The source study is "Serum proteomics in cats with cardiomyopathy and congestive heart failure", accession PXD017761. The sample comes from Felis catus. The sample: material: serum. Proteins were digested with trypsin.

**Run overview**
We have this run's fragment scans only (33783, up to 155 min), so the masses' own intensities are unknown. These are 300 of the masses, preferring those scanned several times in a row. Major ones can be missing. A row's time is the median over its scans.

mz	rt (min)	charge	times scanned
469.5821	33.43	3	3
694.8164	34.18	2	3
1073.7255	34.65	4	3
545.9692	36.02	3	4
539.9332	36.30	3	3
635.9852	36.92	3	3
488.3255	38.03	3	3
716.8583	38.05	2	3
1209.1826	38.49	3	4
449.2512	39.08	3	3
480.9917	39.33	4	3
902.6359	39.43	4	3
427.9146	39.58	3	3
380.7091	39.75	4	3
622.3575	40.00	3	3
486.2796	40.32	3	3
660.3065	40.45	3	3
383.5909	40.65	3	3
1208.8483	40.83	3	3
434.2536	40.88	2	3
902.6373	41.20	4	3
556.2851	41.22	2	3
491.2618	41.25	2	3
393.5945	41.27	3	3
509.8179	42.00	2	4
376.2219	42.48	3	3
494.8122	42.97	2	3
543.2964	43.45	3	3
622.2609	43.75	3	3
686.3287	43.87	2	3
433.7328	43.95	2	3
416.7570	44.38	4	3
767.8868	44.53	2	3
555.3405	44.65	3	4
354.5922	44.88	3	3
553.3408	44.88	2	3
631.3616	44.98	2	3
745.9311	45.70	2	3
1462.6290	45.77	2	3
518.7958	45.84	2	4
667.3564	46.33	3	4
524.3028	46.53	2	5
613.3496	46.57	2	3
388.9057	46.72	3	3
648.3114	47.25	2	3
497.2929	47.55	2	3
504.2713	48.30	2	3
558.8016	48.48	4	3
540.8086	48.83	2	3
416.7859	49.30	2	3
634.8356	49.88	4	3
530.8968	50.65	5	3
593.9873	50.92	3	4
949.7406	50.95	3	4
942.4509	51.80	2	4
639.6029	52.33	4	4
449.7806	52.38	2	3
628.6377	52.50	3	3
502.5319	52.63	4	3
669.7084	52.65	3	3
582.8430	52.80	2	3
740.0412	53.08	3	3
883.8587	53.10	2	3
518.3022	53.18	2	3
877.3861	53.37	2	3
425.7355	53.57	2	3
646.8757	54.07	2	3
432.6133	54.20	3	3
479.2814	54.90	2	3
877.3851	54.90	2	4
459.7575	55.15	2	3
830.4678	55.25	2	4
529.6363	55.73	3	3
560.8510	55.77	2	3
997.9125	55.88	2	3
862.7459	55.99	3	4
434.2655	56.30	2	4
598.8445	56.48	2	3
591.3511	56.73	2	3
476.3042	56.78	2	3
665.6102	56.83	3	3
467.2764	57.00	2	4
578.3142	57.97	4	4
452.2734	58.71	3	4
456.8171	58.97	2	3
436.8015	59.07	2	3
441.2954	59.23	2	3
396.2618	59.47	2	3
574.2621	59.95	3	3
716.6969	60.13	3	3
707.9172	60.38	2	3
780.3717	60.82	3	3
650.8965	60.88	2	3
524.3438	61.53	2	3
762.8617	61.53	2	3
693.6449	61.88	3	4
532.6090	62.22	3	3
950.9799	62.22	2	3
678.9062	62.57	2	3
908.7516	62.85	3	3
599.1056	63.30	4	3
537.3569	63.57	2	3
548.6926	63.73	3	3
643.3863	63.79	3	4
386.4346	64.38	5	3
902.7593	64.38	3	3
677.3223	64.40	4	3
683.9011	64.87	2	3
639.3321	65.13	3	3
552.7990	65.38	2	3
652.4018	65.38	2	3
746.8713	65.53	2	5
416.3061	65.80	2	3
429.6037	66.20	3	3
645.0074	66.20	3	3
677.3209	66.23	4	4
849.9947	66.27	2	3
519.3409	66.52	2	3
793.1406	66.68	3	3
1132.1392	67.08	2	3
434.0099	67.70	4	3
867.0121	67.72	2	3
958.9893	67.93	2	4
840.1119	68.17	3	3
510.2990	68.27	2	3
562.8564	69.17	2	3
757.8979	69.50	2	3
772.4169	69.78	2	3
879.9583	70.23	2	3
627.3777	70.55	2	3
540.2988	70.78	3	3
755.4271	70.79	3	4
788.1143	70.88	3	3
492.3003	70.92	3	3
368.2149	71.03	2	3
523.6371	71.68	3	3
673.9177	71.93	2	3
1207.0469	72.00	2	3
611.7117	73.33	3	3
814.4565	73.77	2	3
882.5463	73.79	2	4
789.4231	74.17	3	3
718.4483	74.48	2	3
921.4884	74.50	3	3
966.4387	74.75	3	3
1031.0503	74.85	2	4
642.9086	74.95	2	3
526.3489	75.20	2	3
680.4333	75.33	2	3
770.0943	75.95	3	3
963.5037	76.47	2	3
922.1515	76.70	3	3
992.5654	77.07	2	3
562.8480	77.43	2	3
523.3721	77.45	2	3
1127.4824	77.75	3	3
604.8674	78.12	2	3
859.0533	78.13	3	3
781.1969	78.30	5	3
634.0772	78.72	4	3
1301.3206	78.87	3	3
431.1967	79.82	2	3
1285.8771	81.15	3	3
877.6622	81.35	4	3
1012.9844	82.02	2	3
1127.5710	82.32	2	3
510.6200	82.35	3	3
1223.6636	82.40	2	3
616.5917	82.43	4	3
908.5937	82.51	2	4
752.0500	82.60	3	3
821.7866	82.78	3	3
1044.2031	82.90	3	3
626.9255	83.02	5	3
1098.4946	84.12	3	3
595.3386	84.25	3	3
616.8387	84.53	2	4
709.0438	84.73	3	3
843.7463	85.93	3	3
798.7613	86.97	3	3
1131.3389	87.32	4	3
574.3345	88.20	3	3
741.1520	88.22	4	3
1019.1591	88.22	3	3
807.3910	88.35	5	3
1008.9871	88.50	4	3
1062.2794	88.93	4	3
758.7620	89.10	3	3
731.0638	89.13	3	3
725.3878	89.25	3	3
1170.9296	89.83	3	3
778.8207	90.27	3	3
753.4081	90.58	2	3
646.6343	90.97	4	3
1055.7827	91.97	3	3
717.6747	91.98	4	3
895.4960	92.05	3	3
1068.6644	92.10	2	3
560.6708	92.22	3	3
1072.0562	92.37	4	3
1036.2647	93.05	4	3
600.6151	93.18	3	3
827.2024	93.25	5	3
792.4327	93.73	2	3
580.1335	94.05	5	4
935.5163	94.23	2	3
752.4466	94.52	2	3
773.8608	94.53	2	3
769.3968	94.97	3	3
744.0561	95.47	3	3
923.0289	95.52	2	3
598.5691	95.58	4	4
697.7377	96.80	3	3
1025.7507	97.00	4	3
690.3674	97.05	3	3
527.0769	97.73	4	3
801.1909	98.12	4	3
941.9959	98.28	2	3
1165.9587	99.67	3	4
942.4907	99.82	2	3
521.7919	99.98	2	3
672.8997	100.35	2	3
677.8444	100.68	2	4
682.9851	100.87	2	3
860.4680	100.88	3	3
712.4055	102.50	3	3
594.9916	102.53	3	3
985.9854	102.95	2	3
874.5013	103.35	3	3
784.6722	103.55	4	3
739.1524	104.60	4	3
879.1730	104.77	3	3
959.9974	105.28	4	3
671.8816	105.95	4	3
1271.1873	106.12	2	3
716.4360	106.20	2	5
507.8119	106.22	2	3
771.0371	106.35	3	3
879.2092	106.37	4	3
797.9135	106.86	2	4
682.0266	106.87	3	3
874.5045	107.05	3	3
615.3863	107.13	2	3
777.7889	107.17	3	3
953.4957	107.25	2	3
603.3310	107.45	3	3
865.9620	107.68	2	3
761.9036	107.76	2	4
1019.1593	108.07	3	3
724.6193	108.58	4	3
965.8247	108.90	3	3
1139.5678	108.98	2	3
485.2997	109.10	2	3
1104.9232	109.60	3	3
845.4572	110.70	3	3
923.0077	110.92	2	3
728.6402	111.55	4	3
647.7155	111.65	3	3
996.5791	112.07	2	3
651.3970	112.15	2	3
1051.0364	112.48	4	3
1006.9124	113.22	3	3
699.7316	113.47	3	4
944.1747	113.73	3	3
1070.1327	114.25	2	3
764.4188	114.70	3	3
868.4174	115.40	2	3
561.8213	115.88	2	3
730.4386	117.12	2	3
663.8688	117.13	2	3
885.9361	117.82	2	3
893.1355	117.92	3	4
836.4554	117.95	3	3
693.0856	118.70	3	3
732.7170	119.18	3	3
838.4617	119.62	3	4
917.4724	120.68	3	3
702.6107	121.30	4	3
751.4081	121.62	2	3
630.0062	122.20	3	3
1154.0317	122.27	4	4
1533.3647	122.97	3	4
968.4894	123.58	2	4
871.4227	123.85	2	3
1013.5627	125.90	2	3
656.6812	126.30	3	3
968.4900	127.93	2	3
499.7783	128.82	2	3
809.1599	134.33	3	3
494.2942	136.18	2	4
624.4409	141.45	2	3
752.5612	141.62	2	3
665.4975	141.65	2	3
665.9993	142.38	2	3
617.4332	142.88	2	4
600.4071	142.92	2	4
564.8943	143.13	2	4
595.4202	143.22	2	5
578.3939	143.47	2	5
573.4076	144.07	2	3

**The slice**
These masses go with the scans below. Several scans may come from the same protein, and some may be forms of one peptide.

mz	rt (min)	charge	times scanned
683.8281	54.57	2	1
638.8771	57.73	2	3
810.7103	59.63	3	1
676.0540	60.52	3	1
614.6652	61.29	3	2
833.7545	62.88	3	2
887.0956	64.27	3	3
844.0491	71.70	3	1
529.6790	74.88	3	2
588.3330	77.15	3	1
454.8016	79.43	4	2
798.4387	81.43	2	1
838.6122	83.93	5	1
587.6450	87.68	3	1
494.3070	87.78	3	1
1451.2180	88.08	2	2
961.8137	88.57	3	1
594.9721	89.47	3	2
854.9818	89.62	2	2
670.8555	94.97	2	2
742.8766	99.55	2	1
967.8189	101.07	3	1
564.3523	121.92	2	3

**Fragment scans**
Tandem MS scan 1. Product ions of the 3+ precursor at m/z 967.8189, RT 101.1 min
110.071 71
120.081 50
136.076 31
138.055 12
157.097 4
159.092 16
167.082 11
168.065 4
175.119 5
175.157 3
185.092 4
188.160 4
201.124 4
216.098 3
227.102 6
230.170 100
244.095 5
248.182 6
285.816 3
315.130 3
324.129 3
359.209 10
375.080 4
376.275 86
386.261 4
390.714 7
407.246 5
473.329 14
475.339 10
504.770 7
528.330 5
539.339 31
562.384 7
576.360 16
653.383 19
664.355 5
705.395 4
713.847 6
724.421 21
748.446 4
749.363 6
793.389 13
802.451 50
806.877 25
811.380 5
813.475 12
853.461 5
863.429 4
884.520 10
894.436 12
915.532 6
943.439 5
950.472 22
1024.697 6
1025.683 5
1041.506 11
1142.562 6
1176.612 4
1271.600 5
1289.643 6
Peptide: [TMT6plex]-EFSAETFTFHADLC[Carbamidomethyl]TLPEAEK[TMT6plex] 0.99
Protein: Albumin (ALB, P49064)
Fragment annotation:
- Imm-H, 110.071
- Imm-F, 120.081
- int PE, 227.102
- intact tag, 230.170
- int HAD, 324.129
- b1, 359.209
- y1, 376.275
- y3, 576.360
- b4, 664.355
- y4, 705.395
- b10²⁺, 713.847
- b11²⁺, 749.363
- b5, 793.389
- y5, 802.451
- b12²⁺, 806.877
- b13²⁺, 863.429
- b6, 894.436
- y6, 915.532
- b14²⁺, 943.439
- b7, 1041.506
- b8, 1142.562
- y8, 1176.612
- b9-H2O, 1271.600
- b9, 1289.643

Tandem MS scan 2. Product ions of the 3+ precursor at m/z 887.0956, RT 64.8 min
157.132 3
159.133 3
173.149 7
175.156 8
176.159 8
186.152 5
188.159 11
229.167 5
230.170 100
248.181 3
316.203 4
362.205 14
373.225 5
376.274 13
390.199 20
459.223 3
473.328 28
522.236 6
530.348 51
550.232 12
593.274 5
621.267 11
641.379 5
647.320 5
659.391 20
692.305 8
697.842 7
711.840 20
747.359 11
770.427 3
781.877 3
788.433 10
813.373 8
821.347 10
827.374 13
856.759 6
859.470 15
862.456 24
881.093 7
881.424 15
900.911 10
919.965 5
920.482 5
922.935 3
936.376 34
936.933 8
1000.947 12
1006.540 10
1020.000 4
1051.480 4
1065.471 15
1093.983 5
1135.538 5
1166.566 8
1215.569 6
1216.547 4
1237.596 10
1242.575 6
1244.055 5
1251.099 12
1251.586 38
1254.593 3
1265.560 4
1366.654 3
Peptide: [TMT6plex]-C[Carbamidomethyl]C[Carbamidomethyl]AAEDK[TMT6plex]EAC[Carbamidomethyl]FAEEGPK[TMT6plex] 0.99
Protein: Albumin (ALB, P49064)
Fragment annotation:
- intact tag, 230.170
- a1, 362.205
- y1, 376.274
- b1, 390.199
- y2, 473.328
- a2, 522.236
- y3, 530.348
- b2, 550.232
- a3, 593.274
- b3, 621.267
- y4-H2O, 641.379
- b7²⁺, 647.320
- y4, 659.391
- b4, 692.305
- b8²⁺, 711.840
- b9²⁺, 747.359
- y5-H2O, 770.427
- y5, 788.433
- b5, 821.347
- b10²⁺, 827.374
- y6, 859.470
- y11²⁺, 862.456
- precursor-H2O³⁺, 881.093
- precursor-NH3³⁺, 881.424
- b11²⁺, 900.911
- y12²⁺, 919.965
- b6, 936.376
- b13²⁺, 1000.947
- y7, 1006.540
- y14²⁺, 1020.000
- b14²⁺, 1065.471
- b15²⁺, 1093.983
- y16²⁺, 1135.538
- y8, 1166.566
- y9, 1237.596
- y10, 1366.654

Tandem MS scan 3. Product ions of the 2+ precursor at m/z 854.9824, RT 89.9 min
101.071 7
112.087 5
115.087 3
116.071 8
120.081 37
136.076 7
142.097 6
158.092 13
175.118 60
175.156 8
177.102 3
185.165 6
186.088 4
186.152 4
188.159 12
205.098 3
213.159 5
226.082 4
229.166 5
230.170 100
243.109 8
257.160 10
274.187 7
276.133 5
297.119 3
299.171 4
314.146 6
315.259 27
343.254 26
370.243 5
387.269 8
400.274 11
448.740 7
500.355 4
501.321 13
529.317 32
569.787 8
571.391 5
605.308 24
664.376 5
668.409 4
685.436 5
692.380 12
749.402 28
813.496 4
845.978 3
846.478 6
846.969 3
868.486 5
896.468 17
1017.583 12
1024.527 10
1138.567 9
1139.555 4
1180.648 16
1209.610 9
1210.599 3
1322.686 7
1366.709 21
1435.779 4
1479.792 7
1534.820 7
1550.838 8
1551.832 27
Peptide: [TMT6plex]-LGEYGFQNALLVR 0.50; [TMT6plex]-LGEYGFQNALIVR 0.50
Protein: Albumin (ALB, P49064)
Fragment annotation (first sequence):
- Imm-Q, 101.071
- Imm-R-NH3, 112.087
- Imm-F, 120.081
- Imm-Y, 136.076
- y1-NH3, 158.092
- y1, 175.118
- int GF-CO, 177.102
- int LV-CO, 185.165
- int NA, 186.088
- int GF, 205.098
- int LV, 213.159
- intact tag, 230.170
- int QN, 243.109
- y2-NH3, 257.160
- y2, 274.187
- int FQ, 276.133
- int NAL, 299.171
- int QNA, 314.146
- a1, 315.259
- b1, 343.254
- y3-NH3, 370.243
- y3, 387.269
- b2, 400.274
- y4, 500.355
- a3, 501.321
- b3, 529.317
- y5, 571.391
- y6-NH3, 668.409
- y6, 685.436
- b4, 692.380
- b5, 749.402
- y7, 813.496
- precursor-H2O²⁺, 845.978
- b6, 896.468
- y9, 1017.583
- b7, 1024.527
- b8, 1138.567
- y10, 1180.648
- b9, 1209.610
- b10, 1322.686
- y12, 1366.709
- b11, 1435.779

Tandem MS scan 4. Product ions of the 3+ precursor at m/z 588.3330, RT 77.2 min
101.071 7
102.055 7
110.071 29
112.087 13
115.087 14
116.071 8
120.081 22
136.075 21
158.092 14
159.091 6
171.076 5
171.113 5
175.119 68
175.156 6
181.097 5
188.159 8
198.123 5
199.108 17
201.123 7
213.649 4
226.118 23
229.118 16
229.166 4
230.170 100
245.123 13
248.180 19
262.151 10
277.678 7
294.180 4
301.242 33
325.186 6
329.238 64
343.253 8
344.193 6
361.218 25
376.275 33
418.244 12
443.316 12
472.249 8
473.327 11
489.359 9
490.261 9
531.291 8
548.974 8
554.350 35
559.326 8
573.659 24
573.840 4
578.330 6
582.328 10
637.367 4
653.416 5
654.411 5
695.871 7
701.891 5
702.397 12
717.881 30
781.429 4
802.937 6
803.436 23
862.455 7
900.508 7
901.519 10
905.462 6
Peptide: no reliable match

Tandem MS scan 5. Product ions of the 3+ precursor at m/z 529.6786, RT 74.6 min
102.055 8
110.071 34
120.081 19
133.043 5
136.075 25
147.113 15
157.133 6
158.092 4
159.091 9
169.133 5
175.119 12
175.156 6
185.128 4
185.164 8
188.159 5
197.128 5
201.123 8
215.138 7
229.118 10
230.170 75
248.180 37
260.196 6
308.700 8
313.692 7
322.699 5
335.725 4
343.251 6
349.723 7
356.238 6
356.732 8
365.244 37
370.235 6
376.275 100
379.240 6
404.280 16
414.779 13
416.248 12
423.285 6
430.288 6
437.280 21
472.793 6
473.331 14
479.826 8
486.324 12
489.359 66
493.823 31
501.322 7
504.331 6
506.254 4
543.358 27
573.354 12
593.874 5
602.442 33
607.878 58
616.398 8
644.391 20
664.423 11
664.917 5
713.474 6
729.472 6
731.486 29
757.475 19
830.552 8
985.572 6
Peptide: K[TMT6plex]QSALVELLK[TMT6plex] 0.95; [TMT6plex]-KQSALVELLK[TMT6plex] 0.05
Protein: Albumin (ALB, P49064)
Fragment annotation (first sequence):
- Imm-E, 102.055
- intact tag, 230.170
- b4-H2O²⁺, 313.692
- b4²⁺, 322.699
- b5-H2O²⁺, 370.235
- y1, 376.275
- b5²⁺, 379.240
- b2, 486.324
- y2, 489.359
- b3, 573.354
- y3, 602.442
- a4, 616.398
- b4, 644.391
- y4-H2O, 713.474
- y4, 731.486
- b5, 757.475
- y5, 830.552

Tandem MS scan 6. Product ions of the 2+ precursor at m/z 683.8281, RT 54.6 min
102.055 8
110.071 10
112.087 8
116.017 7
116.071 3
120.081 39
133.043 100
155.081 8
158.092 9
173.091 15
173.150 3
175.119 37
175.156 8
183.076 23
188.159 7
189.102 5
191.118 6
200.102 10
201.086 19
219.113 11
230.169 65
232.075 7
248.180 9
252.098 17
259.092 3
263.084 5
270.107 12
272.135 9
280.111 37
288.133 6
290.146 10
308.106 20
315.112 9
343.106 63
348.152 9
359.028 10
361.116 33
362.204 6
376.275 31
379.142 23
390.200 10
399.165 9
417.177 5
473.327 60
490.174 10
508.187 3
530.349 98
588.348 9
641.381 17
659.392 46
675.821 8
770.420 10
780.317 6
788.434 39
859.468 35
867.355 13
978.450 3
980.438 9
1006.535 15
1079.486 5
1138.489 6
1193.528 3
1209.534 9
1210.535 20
Relative to scan 2, this peptide measures about 1292.62 Da lighter. The peaks in common include scan 2's y1, y2, y3, y4, y5, y6 and y7.
Peptide: EAC[Carbamidomethyl]FAEEGPK[TMT6plex] 0.99
Protein: Albumin (ALB, P49064)
Fragment annotation:
- a1, 102.055
- Imm-F, 120.081
- Imm-C(cam), 133.043
- int GP, 155.081
- a2, 173.091
- b2-H2O, 183.076
- int FA-CO, 191.118
- b2, 201.086
- int FA, 219.113
- intact tag, 230.169
- int AC[Carbamidomethyl], 232.075
- int EE, 259.092
- int C[Carbamidomethyl]F-CO, 280.111
- int C[Carbamidomethyl]F, 308.106
- b3-H2O, 343.106
- int FAE, 348.152
- b3, 361.116
- y1, 376.275
- int AC[Carbamidomethyl]F, 379.142
- y2, 473.327
- b4-H2O, 490.174
- b4, 508.187
- y3, 530.349
- y4-H2O, 641.381
- y4, 659.392
- y5-H2O, 770.420
- y5, 788.434
- y6, 859.468
- y7, 1006.535

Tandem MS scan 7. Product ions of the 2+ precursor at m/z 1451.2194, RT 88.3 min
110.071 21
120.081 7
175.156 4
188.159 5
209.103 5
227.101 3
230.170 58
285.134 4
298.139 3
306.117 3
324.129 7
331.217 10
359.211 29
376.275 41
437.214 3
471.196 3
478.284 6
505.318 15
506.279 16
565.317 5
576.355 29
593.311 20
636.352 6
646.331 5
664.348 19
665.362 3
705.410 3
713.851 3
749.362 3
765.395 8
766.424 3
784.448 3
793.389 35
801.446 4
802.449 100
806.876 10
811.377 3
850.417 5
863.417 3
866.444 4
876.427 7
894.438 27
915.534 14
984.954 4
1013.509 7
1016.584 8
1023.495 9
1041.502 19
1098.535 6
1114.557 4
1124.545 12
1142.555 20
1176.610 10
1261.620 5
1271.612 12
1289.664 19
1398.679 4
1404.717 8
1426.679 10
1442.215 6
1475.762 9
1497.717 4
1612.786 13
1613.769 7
Same neutral mass as scan 1, at another charge, but 13 min earlier. The peaks in common include that scan's b11²⁺, b12²⁺, b13²⁺, y1, y3, y5, y6 and y8.
Peptide: [TMT6plex]-EFSAETFTFHADLC[Carbamidomethyl]TLPEAEK[TMT6plex] 0.99
Protein: Albumin (ALB, P49064)
Fragment annotation:
- Imm-H, 110.071
- Imm-F, 120.081
- int HA, 209.103
- int PE, 227.101
- intact tag, 230.170
- int FH, 285.134
- int PEA, 298.139
- int HAD, 324.129
- a1, 331.217
- b1, 359.211
- y1, 376.275
- int HADL, 437.214
- int FHAD, 471.196
- a2, 478.284
- y2, 505.318
- b2, 506.279
- a3, 565.317
- y3, 576.355
- b3, 593.311
- a4, 636.352
- b4, 664.348
- b11²⁺, 749.362
- a5, 765.395
- b5, 793.389
- y5, 802.449
- b12²⁺, 806.876
- b13²⁺, 863.417
- a6, 866.444
- b6-H2O, 876.427
- b6, 894.438
- y6, 915.534
- b15-H2O²⁺, 984.954
- a7, 1013.509
- y7, 1016.584
- b7-H2O, 1023.495
- b7, 1041.502
- a8, 1114.557
- b8-H2O, 1124.545
- b8, 1142.555
- y8, 1176.610
- b9-H2O, 1271.612
- a10, 1398.679
- y10, 1404.717
- b10, 1426.679
- precursor-H2O²⁺, 1442.215
- y11, 1475.762
- b11, 1497.717

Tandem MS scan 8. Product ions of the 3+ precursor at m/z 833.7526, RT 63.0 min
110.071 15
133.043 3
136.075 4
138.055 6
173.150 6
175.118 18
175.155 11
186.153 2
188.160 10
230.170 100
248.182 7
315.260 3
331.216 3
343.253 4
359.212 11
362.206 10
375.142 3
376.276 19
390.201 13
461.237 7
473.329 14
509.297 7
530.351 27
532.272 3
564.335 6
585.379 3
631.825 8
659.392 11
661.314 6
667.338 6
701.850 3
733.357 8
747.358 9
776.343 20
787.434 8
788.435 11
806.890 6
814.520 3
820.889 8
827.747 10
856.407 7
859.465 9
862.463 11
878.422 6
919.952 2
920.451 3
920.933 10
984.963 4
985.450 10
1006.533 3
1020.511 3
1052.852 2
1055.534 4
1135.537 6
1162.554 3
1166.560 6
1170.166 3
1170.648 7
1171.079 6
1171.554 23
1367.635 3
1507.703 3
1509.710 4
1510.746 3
Relative to scan 2, the neutral mass is about 160.03 Da lighter. Shared peaks include that scan's y2, y3, y4, y5, y6, y7, y8 and y11²⁺. Shifted by that mass, divided by the ion's charge: scan 2's b3 to 461.237 (b2 here), b4 to 532.272 (b3 here), b5 to 661.314 (b4 here), b6 to 776.343 (b5 here), b8²⁺ to 631.825 (b7²⁺ here).
Peptide: [TMT6plex]-C[Carbamidomethyl]AAEDK[TMT6plex]EAC[Carbamidomethyl]FAEEGPK[TMT6plex] 0.99
Protein: Albumin (ALB, P49064)
Fragment annotation:
- Imm-C(cam), 133.043
- intact tag, 230.170
- a1, 362.206
- y1, 376.276
- b1, 390.201
- b2, 461.237
- y2, 473.329
- y3, 530.351
- b3, 532.272
- b7²⁺, 631.825
- y4, 659.392
- b4, 661.314
- b8²⁺, 667.338
- b9²⁺, 747.358
- b5, 776.343
- y5, 788.435
- b10²⁺, 820.889
- precursor-H2O³⁺, 827.747
- b11²⁺, 856.407
- y6, 859.465
- y11²⁺, 862.463
- b12²⁺, 920.933
- b13²⁺, 985.450
- y7, 1006.533
- y15²⁺, 1055.534
- y8, 1166.560

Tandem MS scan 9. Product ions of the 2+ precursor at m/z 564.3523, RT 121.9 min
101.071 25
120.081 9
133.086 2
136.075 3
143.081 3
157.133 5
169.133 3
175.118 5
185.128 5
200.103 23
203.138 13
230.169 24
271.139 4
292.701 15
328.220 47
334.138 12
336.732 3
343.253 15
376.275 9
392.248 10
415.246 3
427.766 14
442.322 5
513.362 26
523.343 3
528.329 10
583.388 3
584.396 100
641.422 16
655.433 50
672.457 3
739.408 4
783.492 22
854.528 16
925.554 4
Peptide: [TMT6plex]-LVAAAQAALA 0.99
Protein: Albumin (ALB, P49064)
Fragment annotation:
- Imm-Q, 101.071
- int AA, 143.081
- y2-H2O, 185.128
- int AQ, 200.103
- y2, 203.138
- intact tag, 230.169
- int AAQ, 271.139
- b1, 343.253
- b2, 442.322
- b3, 513.362
- b4, 584.396
- b5, 655.433
- b6, 783.492
- b7, 854.528

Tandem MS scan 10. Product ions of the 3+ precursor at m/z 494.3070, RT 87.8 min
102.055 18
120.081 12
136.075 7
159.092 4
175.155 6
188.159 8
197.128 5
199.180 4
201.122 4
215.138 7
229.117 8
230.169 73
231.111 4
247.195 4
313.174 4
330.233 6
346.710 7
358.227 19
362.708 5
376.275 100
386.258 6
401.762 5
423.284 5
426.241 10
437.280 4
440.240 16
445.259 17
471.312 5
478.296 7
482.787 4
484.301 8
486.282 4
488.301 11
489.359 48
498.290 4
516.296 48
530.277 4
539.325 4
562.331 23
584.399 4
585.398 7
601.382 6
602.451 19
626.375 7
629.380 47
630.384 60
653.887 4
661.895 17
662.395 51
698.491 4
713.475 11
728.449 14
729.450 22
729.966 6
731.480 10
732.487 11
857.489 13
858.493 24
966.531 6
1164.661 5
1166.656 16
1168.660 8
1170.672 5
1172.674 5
Peptide: [TMT6plex]-QSALVELLK[TMT6plex] + a sodium ion in place of a proton (+21.982 Da) (site open) 0.90
Protein: Albumin (ALB, P49064)
Fragment annotation:
- intact tag, 230.169
- a1, 330.233
- b1, 358.227
- y1, 376.275
- b2, 445.259
- precursor-H2O³⁺, 488.301
- y2, 489.359
- b3-H2O, 498.290
- b3, 516.296
- a4, 601.382
- b4, 629.380
- b5, 728.449

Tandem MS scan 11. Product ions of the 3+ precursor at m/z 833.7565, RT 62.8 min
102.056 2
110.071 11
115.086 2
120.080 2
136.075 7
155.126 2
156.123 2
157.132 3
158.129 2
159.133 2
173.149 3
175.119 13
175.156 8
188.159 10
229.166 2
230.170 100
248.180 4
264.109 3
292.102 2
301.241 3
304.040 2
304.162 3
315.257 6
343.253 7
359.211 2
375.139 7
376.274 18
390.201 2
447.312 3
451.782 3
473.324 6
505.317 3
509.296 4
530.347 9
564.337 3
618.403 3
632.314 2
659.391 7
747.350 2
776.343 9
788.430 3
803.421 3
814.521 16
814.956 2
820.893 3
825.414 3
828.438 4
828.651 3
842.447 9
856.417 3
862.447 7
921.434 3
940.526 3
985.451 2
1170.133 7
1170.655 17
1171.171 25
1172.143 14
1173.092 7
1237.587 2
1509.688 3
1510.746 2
Same precursor as scan 8 and at about the same time. Shared peaks include that scan's b11²⁺, b13²⁺, y1, y2, y3, y4, y5 and y11²⁺.
Peptide: [TMT6plex]-C[Carbamidomethyl]AAEDK[TMT6plex]EAC[Carbamidomethyl]FAEEGPK[TMT6plex] 0.99
Protein: Albumin (ALB, P49064)
Fragment annotation:
- Imm-E, 102.056
- Imm-F, 120.080
- intact tag, 230.170
- y1, 376.274
- b1, 390.201
- y2, 473.324
- y3, 530.347
- y4, 659.391
- b9²⁺, 747.350
- b5, 776.343
- y5, 788.430
- b10²⁺, 820.893
- y6-NH3, 842.447
- b11²⁺, 856.417
- y11²⁺, 862.447
- b13²⁺, 985.451
- y9, 1237.587

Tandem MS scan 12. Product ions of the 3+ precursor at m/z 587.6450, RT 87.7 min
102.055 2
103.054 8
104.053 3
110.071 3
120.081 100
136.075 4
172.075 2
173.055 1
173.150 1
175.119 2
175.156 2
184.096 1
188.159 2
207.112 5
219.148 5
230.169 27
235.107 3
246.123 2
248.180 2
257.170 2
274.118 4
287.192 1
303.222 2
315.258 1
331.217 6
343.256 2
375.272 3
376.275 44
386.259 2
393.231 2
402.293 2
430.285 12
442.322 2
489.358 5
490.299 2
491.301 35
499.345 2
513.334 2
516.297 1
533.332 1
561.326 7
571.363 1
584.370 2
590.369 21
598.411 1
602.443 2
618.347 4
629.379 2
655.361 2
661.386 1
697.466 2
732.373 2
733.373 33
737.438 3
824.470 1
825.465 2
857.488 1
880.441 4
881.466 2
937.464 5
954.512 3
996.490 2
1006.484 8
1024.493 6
Peptide: [TMT6plex]-TVMGDFGSFVDK[TMT6plex] 0.99
Protein: Albumin (ALB, P49064)
Fragment annotation:
- Imm-M, 104.053
- Imm-F, 120.081
- int GD, 173.055
- int SF-CO, 207.112
- intact tag, 230.169
- int SF, 235.107
- a1, 303.222
- b1, 331.217
- y1, 376.275
- a2, 402.293
- b2, 430.285
- y2, 491.301
- a3, 533.332
- b3, 561.326
- y3, 590.369
- b4, 618.347
- b5, 733.373
- y4, 737.438
- y5, 824.470
- b6, 880.441
- b7, 937.464
- b8-H2O, 1006.484
- b8, 1024.493

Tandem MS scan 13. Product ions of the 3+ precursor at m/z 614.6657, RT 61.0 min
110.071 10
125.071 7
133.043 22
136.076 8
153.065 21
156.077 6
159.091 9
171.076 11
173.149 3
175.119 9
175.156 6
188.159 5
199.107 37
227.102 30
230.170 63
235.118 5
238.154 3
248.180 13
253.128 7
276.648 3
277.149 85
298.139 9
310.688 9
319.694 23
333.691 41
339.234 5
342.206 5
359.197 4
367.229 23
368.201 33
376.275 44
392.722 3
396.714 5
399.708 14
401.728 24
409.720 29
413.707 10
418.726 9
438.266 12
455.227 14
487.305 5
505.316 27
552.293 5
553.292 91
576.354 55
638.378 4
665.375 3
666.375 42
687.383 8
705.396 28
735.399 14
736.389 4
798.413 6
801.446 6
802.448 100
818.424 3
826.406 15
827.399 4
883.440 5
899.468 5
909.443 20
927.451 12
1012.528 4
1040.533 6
Against scan 7, the neutral mass is about 1059.45 Da lighter. Recurring here: that scan's y1, y2, y3 and y5. Moved by the same mass, divided by the ion's charge: that scan's b10 to 367.229 (b1 here), b11 to 438.266 (b2 here), b12²⁺ to 277.149 (b3²⁺ here), b13²⁺ to 333.691 (b4²⁺ here).
Peptide: [TMT6plex]-HADLC[Carbamidomethyl]TLPEAEK[TMT6plex] 0.99
Protein: Albumin (ALB, P49064)
Fragment annotation:
- Imm-H, 110.071
- Imm-C(cam), 133.043
- int PE-CO, 199.107
- int PE, 227.102
- intact tag, 230.170
- b3²⁺, 277.149
- int PEA, 298.139
- b4²⁺, 333.691
- a1, 339.234
- b1, 367.229
- y1, 376.275
- y5-H2O²⁺, 392.722
- y5²⁺, 401.728
- b5²⁺, 413.707
- b2, 438.266
- b6-H2O²⁺, 455.227
- y2-H2O, 487.305
- y2, 505.316
- b3, 553.292
- y3, 576.354
- a4, 638.378
- b4, 666.375
- y4-H2O, 687.383
- y4, 705.396
- a5, 798.413
- y5, 802.448
- b5, 826.406
- b6-H2O, 909.443
- b6, 927.451
- b7, 1040.533

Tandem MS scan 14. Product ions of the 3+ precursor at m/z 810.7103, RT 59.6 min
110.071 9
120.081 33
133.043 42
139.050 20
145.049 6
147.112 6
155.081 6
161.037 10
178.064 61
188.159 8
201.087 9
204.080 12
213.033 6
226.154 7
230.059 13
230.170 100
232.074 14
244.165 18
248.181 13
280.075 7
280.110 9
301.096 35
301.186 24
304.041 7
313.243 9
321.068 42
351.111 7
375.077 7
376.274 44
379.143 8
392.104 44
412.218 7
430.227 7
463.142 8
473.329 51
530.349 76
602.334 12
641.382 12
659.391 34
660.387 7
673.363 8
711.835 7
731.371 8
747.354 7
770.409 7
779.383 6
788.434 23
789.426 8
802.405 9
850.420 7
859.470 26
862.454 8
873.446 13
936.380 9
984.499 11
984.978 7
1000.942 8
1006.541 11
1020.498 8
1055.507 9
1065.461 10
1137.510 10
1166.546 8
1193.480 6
Against scan 2, this peptide measures about 229.16 Da lighter. Shared peaks include that scan's y1, y2, y3, y4, y5, y6, y7 and y11²⁺. Moved by the same mass: that scan's b2 to 321.068, b3 to 392.104, b4 to 463.142.
Peptide: C[Carbamidomethyl]C[Carbamidomethyl]AAEDK[TMT6plex]EAC[Carbamidomethyl]FAEEGPK[TMT6plex] 0.99
Protein: Albumin (ALB, P49064)
Fragment annotation:
- Imm-F, 120.081
- a1, 133.043
- int GP, 155.081
- int AE, 201.087
- int C[Carbamidomethyl]A-CO, 204.080
- intact tag, 230.170
- int C[Carbamidomethyl]A, 232.074
- b2, 321.068
- y1, 376.274
- int AC[Carbamidomethyl]F, 379.143
- b3, 392.104
- b4, 463.142
- y2, 473.329
- y3, 530.349
- int EDK[TMT6plex], 602.334
- y4-H2O, 641.382
- y4, 659.391
- int EDK[TMT6plex]E, 731.371
- y5, 788.434
- y6, 859.470
- y11²⁺, 862.454
- y13²⁺, 984.499
- y7, 1006.541

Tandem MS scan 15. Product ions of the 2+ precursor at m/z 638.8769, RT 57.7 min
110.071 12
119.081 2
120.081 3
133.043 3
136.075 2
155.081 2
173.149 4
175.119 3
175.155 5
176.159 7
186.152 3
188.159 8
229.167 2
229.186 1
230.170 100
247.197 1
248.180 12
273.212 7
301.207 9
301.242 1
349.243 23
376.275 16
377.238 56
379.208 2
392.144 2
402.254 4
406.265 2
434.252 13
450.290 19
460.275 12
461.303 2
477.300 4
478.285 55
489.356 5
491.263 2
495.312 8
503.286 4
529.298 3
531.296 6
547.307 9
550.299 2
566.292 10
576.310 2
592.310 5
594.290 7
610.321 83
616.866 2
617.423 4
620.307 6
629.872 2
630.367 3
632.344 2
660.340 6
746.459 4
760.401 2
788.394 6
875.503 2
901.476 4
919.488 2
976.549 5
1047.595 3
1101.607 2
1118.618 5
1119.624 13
Peptide: [TMT6plex]-ATEEQLK[TMT6plex] 0.90
Protein: Albumin (ALB, P49064)
Fragment annotation:
- intact tag, 230.170
- a1, 273.212
- b1, 301.207
- y1, 376.275
- b2, 402.254
- y2, 489.356
- b3, 531.296
- y3, 617.423
- precursor-H2O²⁺, 629.872
- precursor-NH3²⁺, 630.367
- a4, 632.344
- b4, 660.340
- y4, 746.459
- a5, 760.401
- b5, 788.394
- y5, 875.503
- b6, 901.476
- y6, 976.549

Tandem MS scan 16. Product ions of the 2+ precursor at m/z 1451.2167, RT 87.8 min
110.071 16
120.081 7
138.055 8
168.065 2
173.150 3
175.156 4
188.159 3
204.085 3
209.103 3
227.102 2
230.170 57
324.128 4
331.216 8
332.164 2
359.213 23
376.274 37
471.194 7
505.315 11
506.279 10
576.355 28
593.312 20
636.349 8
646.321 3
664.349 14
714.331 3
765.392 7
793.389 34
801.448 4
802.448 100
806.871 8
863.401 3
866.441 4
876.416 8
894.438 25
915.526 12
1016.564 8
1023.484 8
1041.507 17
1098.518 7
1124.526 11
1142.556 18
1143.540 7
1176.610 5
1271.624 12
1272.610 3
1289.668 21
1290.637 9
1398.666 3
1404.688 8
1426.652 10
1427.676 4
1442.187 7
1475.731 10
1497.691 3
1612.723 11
Same precursor as scan 7. Shared peaks include scan 7's b12²⁺, y1, y2, y3, y5, y6, y7 and y8.
Peptide: [TMT6plex]-EFSAETFTFHADLC[Carbamidomethyl]TLPEAEK[TMT6plex] 0.99
Protein: Albumin (ALB, P49064)
Fragment annotation:
- Imm-H, 110.071
- Imm-F, 120.081
- int HA, 209.103
- int PE, 227.102
- intact tag, 230.170
- int HAD, 324.128
- a1, 331.216
- b1, 359.213
- y1, 376.274
- int FHAD, 471.194
- y2, 505.315
- b2, 506.279
- y3, 576.355
- b3, 593.312
- a4, 636.349
- b4, 664.349
- a5, 765.392
- b5, 793.389
- y5, 802.448
- b12²⁺, 806.871
- a6, 866.441
- b6-H2O, 876.416
- b6, 894.438
- y6, 915.526
- y7, 1016.564
- b7-H2O, 1023.484
- b7, 1041.507
- b8-H2O, 1124.526
- b8, 1142.556
- y8, 1176.610
- b9-H2O, 1271.624
- b11, 1497.691
- b12, 1612.723

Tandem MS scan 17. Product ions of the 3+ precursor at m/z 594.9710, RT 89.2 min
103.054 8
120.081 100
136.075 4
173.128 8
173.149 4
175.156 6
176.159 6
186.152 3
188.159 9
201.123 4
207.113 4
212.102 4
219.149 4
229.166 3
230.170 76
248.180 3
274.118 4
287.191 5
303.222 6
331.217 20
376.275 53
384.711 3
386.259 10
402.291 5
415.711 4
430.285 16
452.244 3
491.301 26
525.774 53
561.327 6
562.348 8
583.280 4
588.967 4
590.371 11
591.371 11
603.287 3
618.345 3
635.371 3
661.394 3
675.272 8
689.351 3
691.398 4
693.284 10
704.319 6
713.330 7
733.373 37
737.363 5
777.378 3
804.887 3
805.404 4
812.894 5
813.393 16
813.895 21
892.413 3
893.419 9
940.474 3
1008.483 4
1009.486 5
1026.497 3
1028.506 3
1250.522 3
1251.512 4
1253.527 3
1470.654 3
Peptide: no confident match

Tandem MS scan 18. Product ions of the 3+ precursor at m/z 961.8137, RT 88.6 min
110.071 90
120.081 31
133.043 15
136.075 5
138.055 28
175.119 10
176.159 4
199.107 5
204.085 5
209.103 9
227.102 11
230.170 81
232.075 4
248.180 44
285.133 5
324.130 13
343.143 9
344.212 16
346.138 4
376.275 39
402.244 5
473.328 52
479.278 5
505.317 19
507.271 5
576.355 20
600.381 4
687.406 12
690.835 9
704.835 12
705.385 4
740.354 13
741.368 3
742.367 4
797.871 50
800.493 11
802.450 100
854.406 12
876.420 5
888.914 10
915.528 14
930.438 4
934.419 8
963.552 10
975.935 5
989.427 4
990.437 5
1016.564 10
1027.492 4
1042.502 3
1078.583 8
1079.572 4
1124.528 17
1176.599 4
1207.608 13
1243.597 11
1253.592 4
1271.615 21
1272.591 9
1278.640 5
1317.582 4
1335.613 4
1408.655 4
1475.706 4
Peptide: [TMT6plex]-EFS[Dehydrated]AETFTFHADLC[Carbamidomethyl]TLPEAEK[TMT6plex] 0.30; [TMT6plex]-EFSAET[Dehydrated]FTFHADLC[Carbamidomethyl]TLPEAEK[TMT6plex] 0.20; [TMT6plex]-EFSAETFT[Dehydrated]FHADLC[Carbamidomethyl]TLPEAEK[TMT6plex] 0.15; [TMT6plex]-E[Dehydrated]FSAETFTFHADLC[Carbamidomethyl]TLPEAEK[TMT6plex] 0.10
Protein: Albumin (ALB, P49064), if the peptide is right
Fragment annotation (first sequence):
- Imm-H, 110.071
- Imm-F, 120.081
- Imm-C(cam), 133.043
- int PE-CO, 199.107
- int HA, 209.103
- int PE, 227.102
- intact tag, 230.170
- int FH, 285.133
- int HAD, 324.130
- y1, 376.275
- y2, 505.317
- y3, 576.355
- b10²⁺, 704.835
- y4, 705.385
- b11²⁺, 740.354
- b12²⁺, 797.871
- y5, 802.450
- b13²⁺, 854.406
- b6, 876.420
- y6, 915.528
- b14²⁺, 934.419
- b15-H2O²⁺, 975.935
- y7, 1016.564
- b8, 1124.528
- y8, 1176.599
- b9-H2O, 1253.592
- b9, 1271.615
- b10, 1408.655

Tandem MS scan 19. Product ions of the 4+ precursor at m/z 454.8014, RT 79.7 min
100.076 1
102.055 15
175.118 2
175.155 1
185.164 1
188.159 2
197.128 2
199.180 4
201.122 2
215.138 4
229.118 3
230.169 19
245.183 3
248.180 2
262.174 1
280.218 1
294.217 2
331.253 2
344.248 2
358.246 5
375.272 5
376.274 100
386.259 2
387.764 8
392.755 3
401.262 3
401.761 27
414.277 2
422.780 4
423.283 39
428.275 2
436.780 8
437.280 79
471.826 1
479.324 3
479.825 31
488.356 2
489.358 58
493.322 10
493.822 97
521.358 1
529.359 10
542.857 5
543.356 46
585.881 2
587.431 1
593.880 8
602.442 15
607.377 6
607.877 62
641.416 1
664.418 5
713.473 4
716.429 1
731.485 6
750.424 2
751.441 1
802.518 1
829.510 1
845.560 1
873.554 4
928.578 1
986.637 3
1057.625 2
Against scan 5, the neutral mass is about 229.16 Da heavier. Recurring here: that scan's y1, y2, y3 and y4. Shifted by that mass, divided by the ion's charge: that scan's b3 to 802.518, b4 to 873.554, b4²⁺ to 437.280, b5 to 986.637, b5²⁺ to 493.822.
Peptide: [TMT6plex]-K[TMT6plex]QSALVELLK[TMT6plex] 0.99
Protein: Albumin (ALB, P49064)
Fragment annotation:
- Imm-E, 102.055
- int VE-CO, 201.122
- int VE, 229.118
- intact tag, 230.169
- y2²⁺, 245.183
- b1²⁺, 294.217
- b2²⁺, 358.246
- y1, 376.274
- b3-H2O²⁺, 392.755
- b3²⁺, 401.761
- b4-H2O²⁺, 428.275
- b4²⁺, 437.280
- y2, 489.358
- b5²⁺, 493.822
- b6²⁺, 543.356
- b1, 587.431
- y3, 602.442
- b7²⁺, 607.877
- b8²⁺, 664.418
- y4-H2O, 713.473
- y4, 731.485
- b3, 802.518
- a4, 845.560
- b4, 873.554
- b5, 986.637

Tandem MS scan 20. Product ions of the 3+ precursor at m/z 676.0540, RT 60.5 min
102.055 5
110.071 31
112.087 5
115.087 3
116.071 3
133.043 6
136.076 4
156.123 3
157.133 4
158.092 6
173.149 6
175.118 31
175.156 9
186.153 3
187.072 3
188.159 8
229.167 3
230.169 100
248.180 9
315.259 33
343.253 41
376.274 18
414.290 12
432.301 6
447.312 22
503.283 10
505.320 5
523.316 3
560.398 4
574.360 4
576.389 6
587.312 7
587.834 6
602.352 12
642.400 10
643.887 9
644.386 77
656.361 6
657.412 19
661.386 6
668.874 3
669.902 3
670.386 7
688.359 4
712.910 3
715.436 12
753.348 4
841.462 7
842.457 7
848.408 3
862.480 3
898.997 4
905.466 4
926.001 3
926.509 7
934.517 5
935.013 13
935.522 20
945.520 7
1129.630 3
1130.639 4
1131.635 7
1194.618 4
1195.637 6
Peptide: [TMT6plex]-LC[Carbamidomethyl]VLHEK[TMT6plex]TPVSER 0.99
Protein: Albumin (ALB, P49064)
Fragment annotation:
- Imm-E, 102.055
- Imm-H, 110.071
- Imm-R-NH3, 112.087
- Imm-C(cam), 133.043
- y1-NH3, 158.092
- y1, 175.118
- intact tag, 230.169
- a1, 315.259
- b1, 343.253
- b2, 503.283
- y7²⁺, 523.316
- a3, 574.360
- y5, 587.312
- y8²⁺, 587.834
- b3, 602.352
- y9²⁺, 656.361
- b7-NH3²⁺, 661.386
- b7²⁺, 669.902
- precursor-NH3³⁺, 670.386
- y6, 688.359
- y10²⁺, 712.910
- b4, 715.436
- y12²⁺, 842.457
- b12²⁺, 926.509

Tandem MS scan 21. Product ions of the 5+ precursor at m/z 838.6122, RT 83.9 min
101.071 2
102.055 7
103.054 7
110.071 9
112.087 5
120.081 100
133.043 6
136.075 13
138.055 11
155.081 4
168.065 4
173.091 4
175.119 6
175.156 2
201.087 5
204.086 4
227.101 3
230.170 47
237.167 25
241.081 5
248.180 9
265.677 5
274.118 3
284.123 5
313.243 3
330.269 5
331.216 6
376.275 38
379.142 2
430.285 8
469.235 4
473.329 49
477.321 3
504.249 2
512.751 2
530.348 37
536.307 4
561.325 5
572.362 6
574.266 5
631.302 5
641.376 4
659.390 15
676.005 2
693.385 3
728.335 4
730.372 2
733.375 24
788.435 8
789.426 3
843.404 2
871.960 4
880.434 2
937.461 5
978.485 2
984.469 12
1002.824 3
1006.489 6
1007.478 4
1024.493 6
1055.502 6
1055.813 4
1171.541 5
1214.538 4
Peptide: [TMT6plex]-TVMGDFGSFVDK[TMT6plex]C[Carbamidomethyl]C[Carbamidomethyl]AAEDK[TMT6plex]EAC[Carbamidomethyl]FAEEGP[Oxidation]K[TMT6plex] via the M+1 peak 0.75; [TMT6plex]-TVM[Oxidation]GDFGSFVDK[TMT6plex]C[Carbamidomethyl]C[Carbamidomethyl]AAEDK[TMT6plex]EAC[Carbamidomethyl]FAEEGPK[TMT6plex] via the M+1 peak 0.15
Protein: Albumin (ALB, P49064)
Fragment annotation (first sequence):
- Imm-E, 102.055
- Imm-F, 120.081
- Imm-C(cam), 133.043
- intact tag, 230.170
- b1, 331.216
- y1, 376.275
- int AC[Carbamidomethyl]F, 379.142
- b2, 430.285
- b3, 561.325
- int VDK[TMT6plex], 572.362
- b5, 733.375
- b12²⁺, 871.960
- b6, 880.434
- b7, 937.461
- b21³⁺, 1002.824
- y20³⁺, 1006.489
- b8, 1024.493
- y21³⁺, 1055.502
- y17-H2O²⁺, 1214.538

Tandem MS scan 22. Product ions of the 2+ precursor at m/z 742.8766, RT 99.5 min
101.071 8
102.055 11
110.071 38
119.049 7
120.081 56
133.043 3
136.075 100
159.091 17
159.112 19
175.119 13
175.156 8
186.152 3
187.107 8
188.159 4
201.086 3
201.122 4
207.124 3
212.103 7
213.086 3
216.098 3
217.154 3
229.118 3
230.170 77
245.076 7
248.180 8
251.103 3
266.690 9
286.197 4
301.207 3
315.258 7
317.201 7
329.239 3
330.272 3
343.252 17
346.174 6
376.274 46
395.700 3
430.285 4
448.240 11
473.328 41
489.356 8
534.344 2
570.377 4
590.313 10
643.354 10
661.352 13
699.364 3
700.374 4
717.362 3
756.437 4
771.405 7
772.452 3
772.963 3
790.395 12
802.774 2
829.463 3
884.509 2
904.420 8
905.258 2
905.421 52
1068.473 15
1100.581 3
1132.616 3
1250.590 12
Peptide: [TMT6plex]-LSC[Carbamidomethyl]AEDYLSVV 0.99
Protein: Albumin (ALB, P49064)
Fragment annotation:
- Imm-E, 102.055
- Imm-C(cam), 133.043
- Imm-Y, 136.075
- y2, 217.154
- intact tag, 230.170
- a1, 315.258
- b1, 343.252
- b2, 430.285
- b3, 590.313
- b4, 661.352
- b5, 790.395
- b6, 905.421
- b9-H2O, 1250.590

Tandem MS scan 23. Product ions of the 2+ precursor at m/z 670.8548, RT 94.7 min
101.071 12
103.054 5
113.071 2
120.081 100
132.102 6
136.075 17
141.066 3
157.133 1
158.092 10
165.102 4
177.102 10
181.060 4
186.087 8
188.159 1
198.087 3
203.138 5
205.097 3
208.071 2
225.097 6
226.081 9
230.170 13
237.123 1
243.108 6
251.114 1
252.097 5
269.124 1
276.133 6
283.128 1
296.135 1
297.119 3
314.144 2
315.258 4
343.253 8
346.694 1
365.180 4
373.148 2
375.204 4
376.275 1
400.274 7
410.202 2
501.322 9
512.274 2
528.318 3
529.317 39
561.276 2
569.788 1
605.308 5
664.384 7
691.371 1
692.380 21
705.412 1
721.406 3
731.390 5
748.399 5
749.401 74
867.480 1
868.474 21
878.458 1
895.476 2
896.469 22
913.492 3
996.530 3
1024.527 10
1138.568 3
Peptide: [TMT6plex]-LGEYGFQNAL 0.99
Protein: Albumin (ALB, P49064)
Fragment annotation:
- Imm-Q, 101.071
- Imm-F, 120.081
- y1, 132.102
- Imm-Y, 136.075
- int NA-CO, 158.092
- int GF-CO, 177.102
- int NA, 186.087
- y2, 203.138
- int GF, 205.097
- intact tag, 230.170
- int QN, 243.108
- int FQ, 276.133
- int QNA, 314.144
- a1, 315.258
- b1, 343.253
- b2, 400.274
- a3, 501.322
- b3, 529.317
- a4, 664.384
- b4, 692.380
- a5, 721.406
- b5-H2O, 731.390
- b5, 749.401
- a6, 868.474
- b6-H2O, 878.458
- b6, 896.469
- a7, 996.530
- b7, 1024.527
- b8, 1138.568

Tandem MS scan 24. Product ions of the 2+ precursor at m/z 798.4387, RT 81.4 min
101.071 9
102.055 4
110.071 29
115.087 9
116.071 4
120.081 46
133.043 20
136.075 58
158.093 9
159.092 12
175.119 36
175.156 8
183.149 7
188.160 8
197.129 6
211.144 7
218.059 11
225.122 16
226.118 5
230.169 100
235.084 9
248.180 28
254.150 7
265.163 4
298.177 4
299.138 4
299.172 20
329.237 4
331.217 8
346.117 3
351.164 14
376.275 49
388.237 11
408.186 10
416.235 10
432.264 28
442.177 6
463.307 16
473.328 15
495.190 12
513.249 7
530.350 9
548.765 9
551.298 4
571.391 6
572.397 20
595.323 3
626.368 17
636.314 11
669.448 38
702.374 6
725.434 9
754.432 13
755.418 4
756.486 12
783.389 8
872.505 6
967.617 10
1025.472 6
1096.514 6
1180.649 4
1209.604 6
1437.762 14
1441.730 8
Peptide: [TMT6plex]-GEYGFQNALLVR 0.40; [TMT6plex]-GEYGFQNALIVR 0.40
Protein: Albumin (ALB, P49064), if the peptide is right
Fragment annotation (first sequence):
- Imm-Q, 101.071
- Imm-E, 102.055
- Imm-F, 120.081
- Imm-Y, 136.075
- y1-NH3, 158.093
- y1, 175.119
- intact tag, 230.169
- int NAL, 299.172
- a2, 388.237
- b2, 416.235
- a3, 551.298
- y5, 571.391
- b4, 636.314
- b5, 783.389
- b7, 1025.472
- b8, 1096.514
- y10, 1180.649
- b9, 1209.604

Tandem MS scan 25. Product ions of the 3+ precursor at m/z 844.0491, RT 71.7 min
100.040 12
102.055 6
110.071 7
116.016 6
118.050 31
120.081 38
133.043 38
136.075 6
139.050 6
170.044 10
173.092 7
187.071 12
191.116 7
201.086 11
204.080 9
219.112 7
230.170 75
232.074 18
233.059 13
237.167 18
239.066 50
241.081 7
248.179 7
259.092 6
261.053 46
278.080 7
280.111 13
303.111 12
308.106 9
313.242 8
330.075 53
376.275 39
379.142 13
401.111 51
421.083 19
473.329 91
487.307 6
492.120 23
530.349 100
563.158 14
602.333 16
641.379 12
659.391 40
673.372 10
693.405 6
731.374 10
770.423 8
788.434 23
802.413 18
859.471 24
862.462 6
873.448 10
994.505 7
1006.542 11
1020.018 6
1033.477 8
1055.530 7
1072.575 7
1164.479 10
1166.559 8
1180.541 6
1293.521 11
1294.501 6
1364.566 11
Against scan 14, the neutral mass is about 100.02 Da heavier. Recurring here: that scan's y1, y2, y3, y4, y5, y6 and y7.
Peptide: [TMT6plex]-C[Carbamidomethyl]C[Carbamidomethyl]AAEDK[Succinyl]EAC[Carbamidomethyl]FAEEGPK[TMT6plex] 0.90
Protein: Albumin (ALB, P49064)
Fragment annotation:
- Imm-E, 102.055
- Imm-F, 120.081
- Imm-C(cam), 133.043
- intact tag, 230.170
- y2²⁺, 237.167
- int C[Carbamidomethyl]AA, 303.111
- y1, 376.275
- int AC[Carbamidomethyl]F, 379.142
- y2, 473.329
- y3, 530.349
- y4-H2O, 641.379
- y4, 659.391
- y5-H2O, 770.423
- y5, 788.434
- y6, 859.471
- y7, 1006.542
- b7, 1164.479
- y8, 1166.559
- b8, 1293.521
- b9, 1364.566

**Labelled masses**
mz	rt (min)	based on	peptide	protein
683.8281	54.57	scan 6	EAC[Carbamidomethyl]FAEEGPK[TMT6plex]	ALB
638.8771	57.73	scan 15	[TMT6plex]-ATEEQLK[TMT6plex]	ALB
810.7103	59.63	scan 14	C[Carbamidomethyl]C[Carbamidomethyl]AAEDK[TMT6plex]EAC[Carbamidomethyl]FAEEGPK[TMT6plex]	ALB
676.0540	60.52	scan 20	[TMT6plex]-LC[Carbamidomethyl]VLHEK[TMT6plex]TPVSER	ALB
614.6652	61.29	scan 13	[TMT6plex]-HADLC[Carbamidomethyl]TLPEAEK[TMT6plex]	ALB
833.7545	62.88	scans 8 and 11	[TMT6plex]-C[Carbamidomethyl]AAEDK[TMT6plex]EAC[Carbamidomethyl]FAEEGPK[TMT6plex]	ALB
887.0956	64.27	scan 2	[TMT6plex]-C[Carbamidomethyl]C[Carbamidomethyl]AAEDK[TMT6plex]EAC[Carbamidomethyl]FAEEGPK[TMT6plex]	ALB
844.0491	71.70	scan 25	[TMT6plex]-C[Carbamidomethyl]C[Carbamidomethyl]AAEDK[Succinyl]EAC[Carbamidomethyl]FAEEGPK[TMT6plex]	ALB
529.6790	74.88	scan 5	K[TMT6plex]QSALVELLK[TMT6plex] (site uncertain)	ALB
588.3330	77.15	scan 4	no label	-
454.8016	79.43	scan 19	[TMT6plex]-K[TMT6plex]QSALVELLK[TMT6plex]	ALB
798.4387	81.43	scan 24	[TMT6plex]-GEYGFQNALLVR (only a guess)	ALB, if the peptide is right
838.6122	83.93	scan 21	[TMT6plex]-TVMGDFGSFVDK[TMT6plex]C[Carbamidomethyl]C[Carbamidomethyl]AAEDK[TMT6plex]EAC[Carbamidomethyl]FAEEGP[Oxidation]K[TMT6plex] via the M+1 peak (site uncertain)	ALB
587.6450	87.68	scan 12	[TMT6plex]-TVMGDFGSFVDK[TMT6plex]	ALB
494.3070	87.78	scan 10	[TMT6plex]-QSALVELLK[TMT6plex], carrying a sodium ion in place of a proton (+21.982 Da) at an undetermined site	ALB
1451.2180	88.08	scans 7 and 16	[TMT6plex]-EFSAETFTFHADLC[Carbamidomethyl]TLPEAEK[TMT6plex]	ALB
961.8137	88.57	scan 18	[TMT6plex]-EFS[Dehydrated]AETFTFHADLC[Carbamidomethyl]TLPEAEK[TMT6plex] (only a guess)	ALB, if the peptide is right
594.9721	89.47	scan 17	no label	-
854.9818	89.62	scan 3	[TMT6plex]-LGEYGFQNALLVR (I or L uncertain)	ALB
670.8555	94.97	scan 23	[TMT6plex]-LGEYGFQNAL	ALB
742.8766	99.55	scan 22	[TMT6plex]-LSC[Carbamidomethyl]AEDYLSVV	ALB
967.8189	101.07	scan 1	[TMT6plex]-EFSAETFTFHADLC[Carbamidomethyl]TLPEAEK[TMT6plex]	ALB
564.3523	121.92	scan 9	[TMT6plex]-LVAAAQAALA	ALB

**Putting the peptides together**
- Scans 1, 2, 3, 5, 6, 7, 8, 9, 10, 11, 12, 13, 14, 15, 16, 19, 20, 21, 22, 23 and 25: 15 peptides of Albumin (ALB, P49064). These scans cover residues 422-434, 470-480, 484-496, 525-545, 549-558 and 563-608 of its 608 residues. Scans 18 and 24 may belong here too.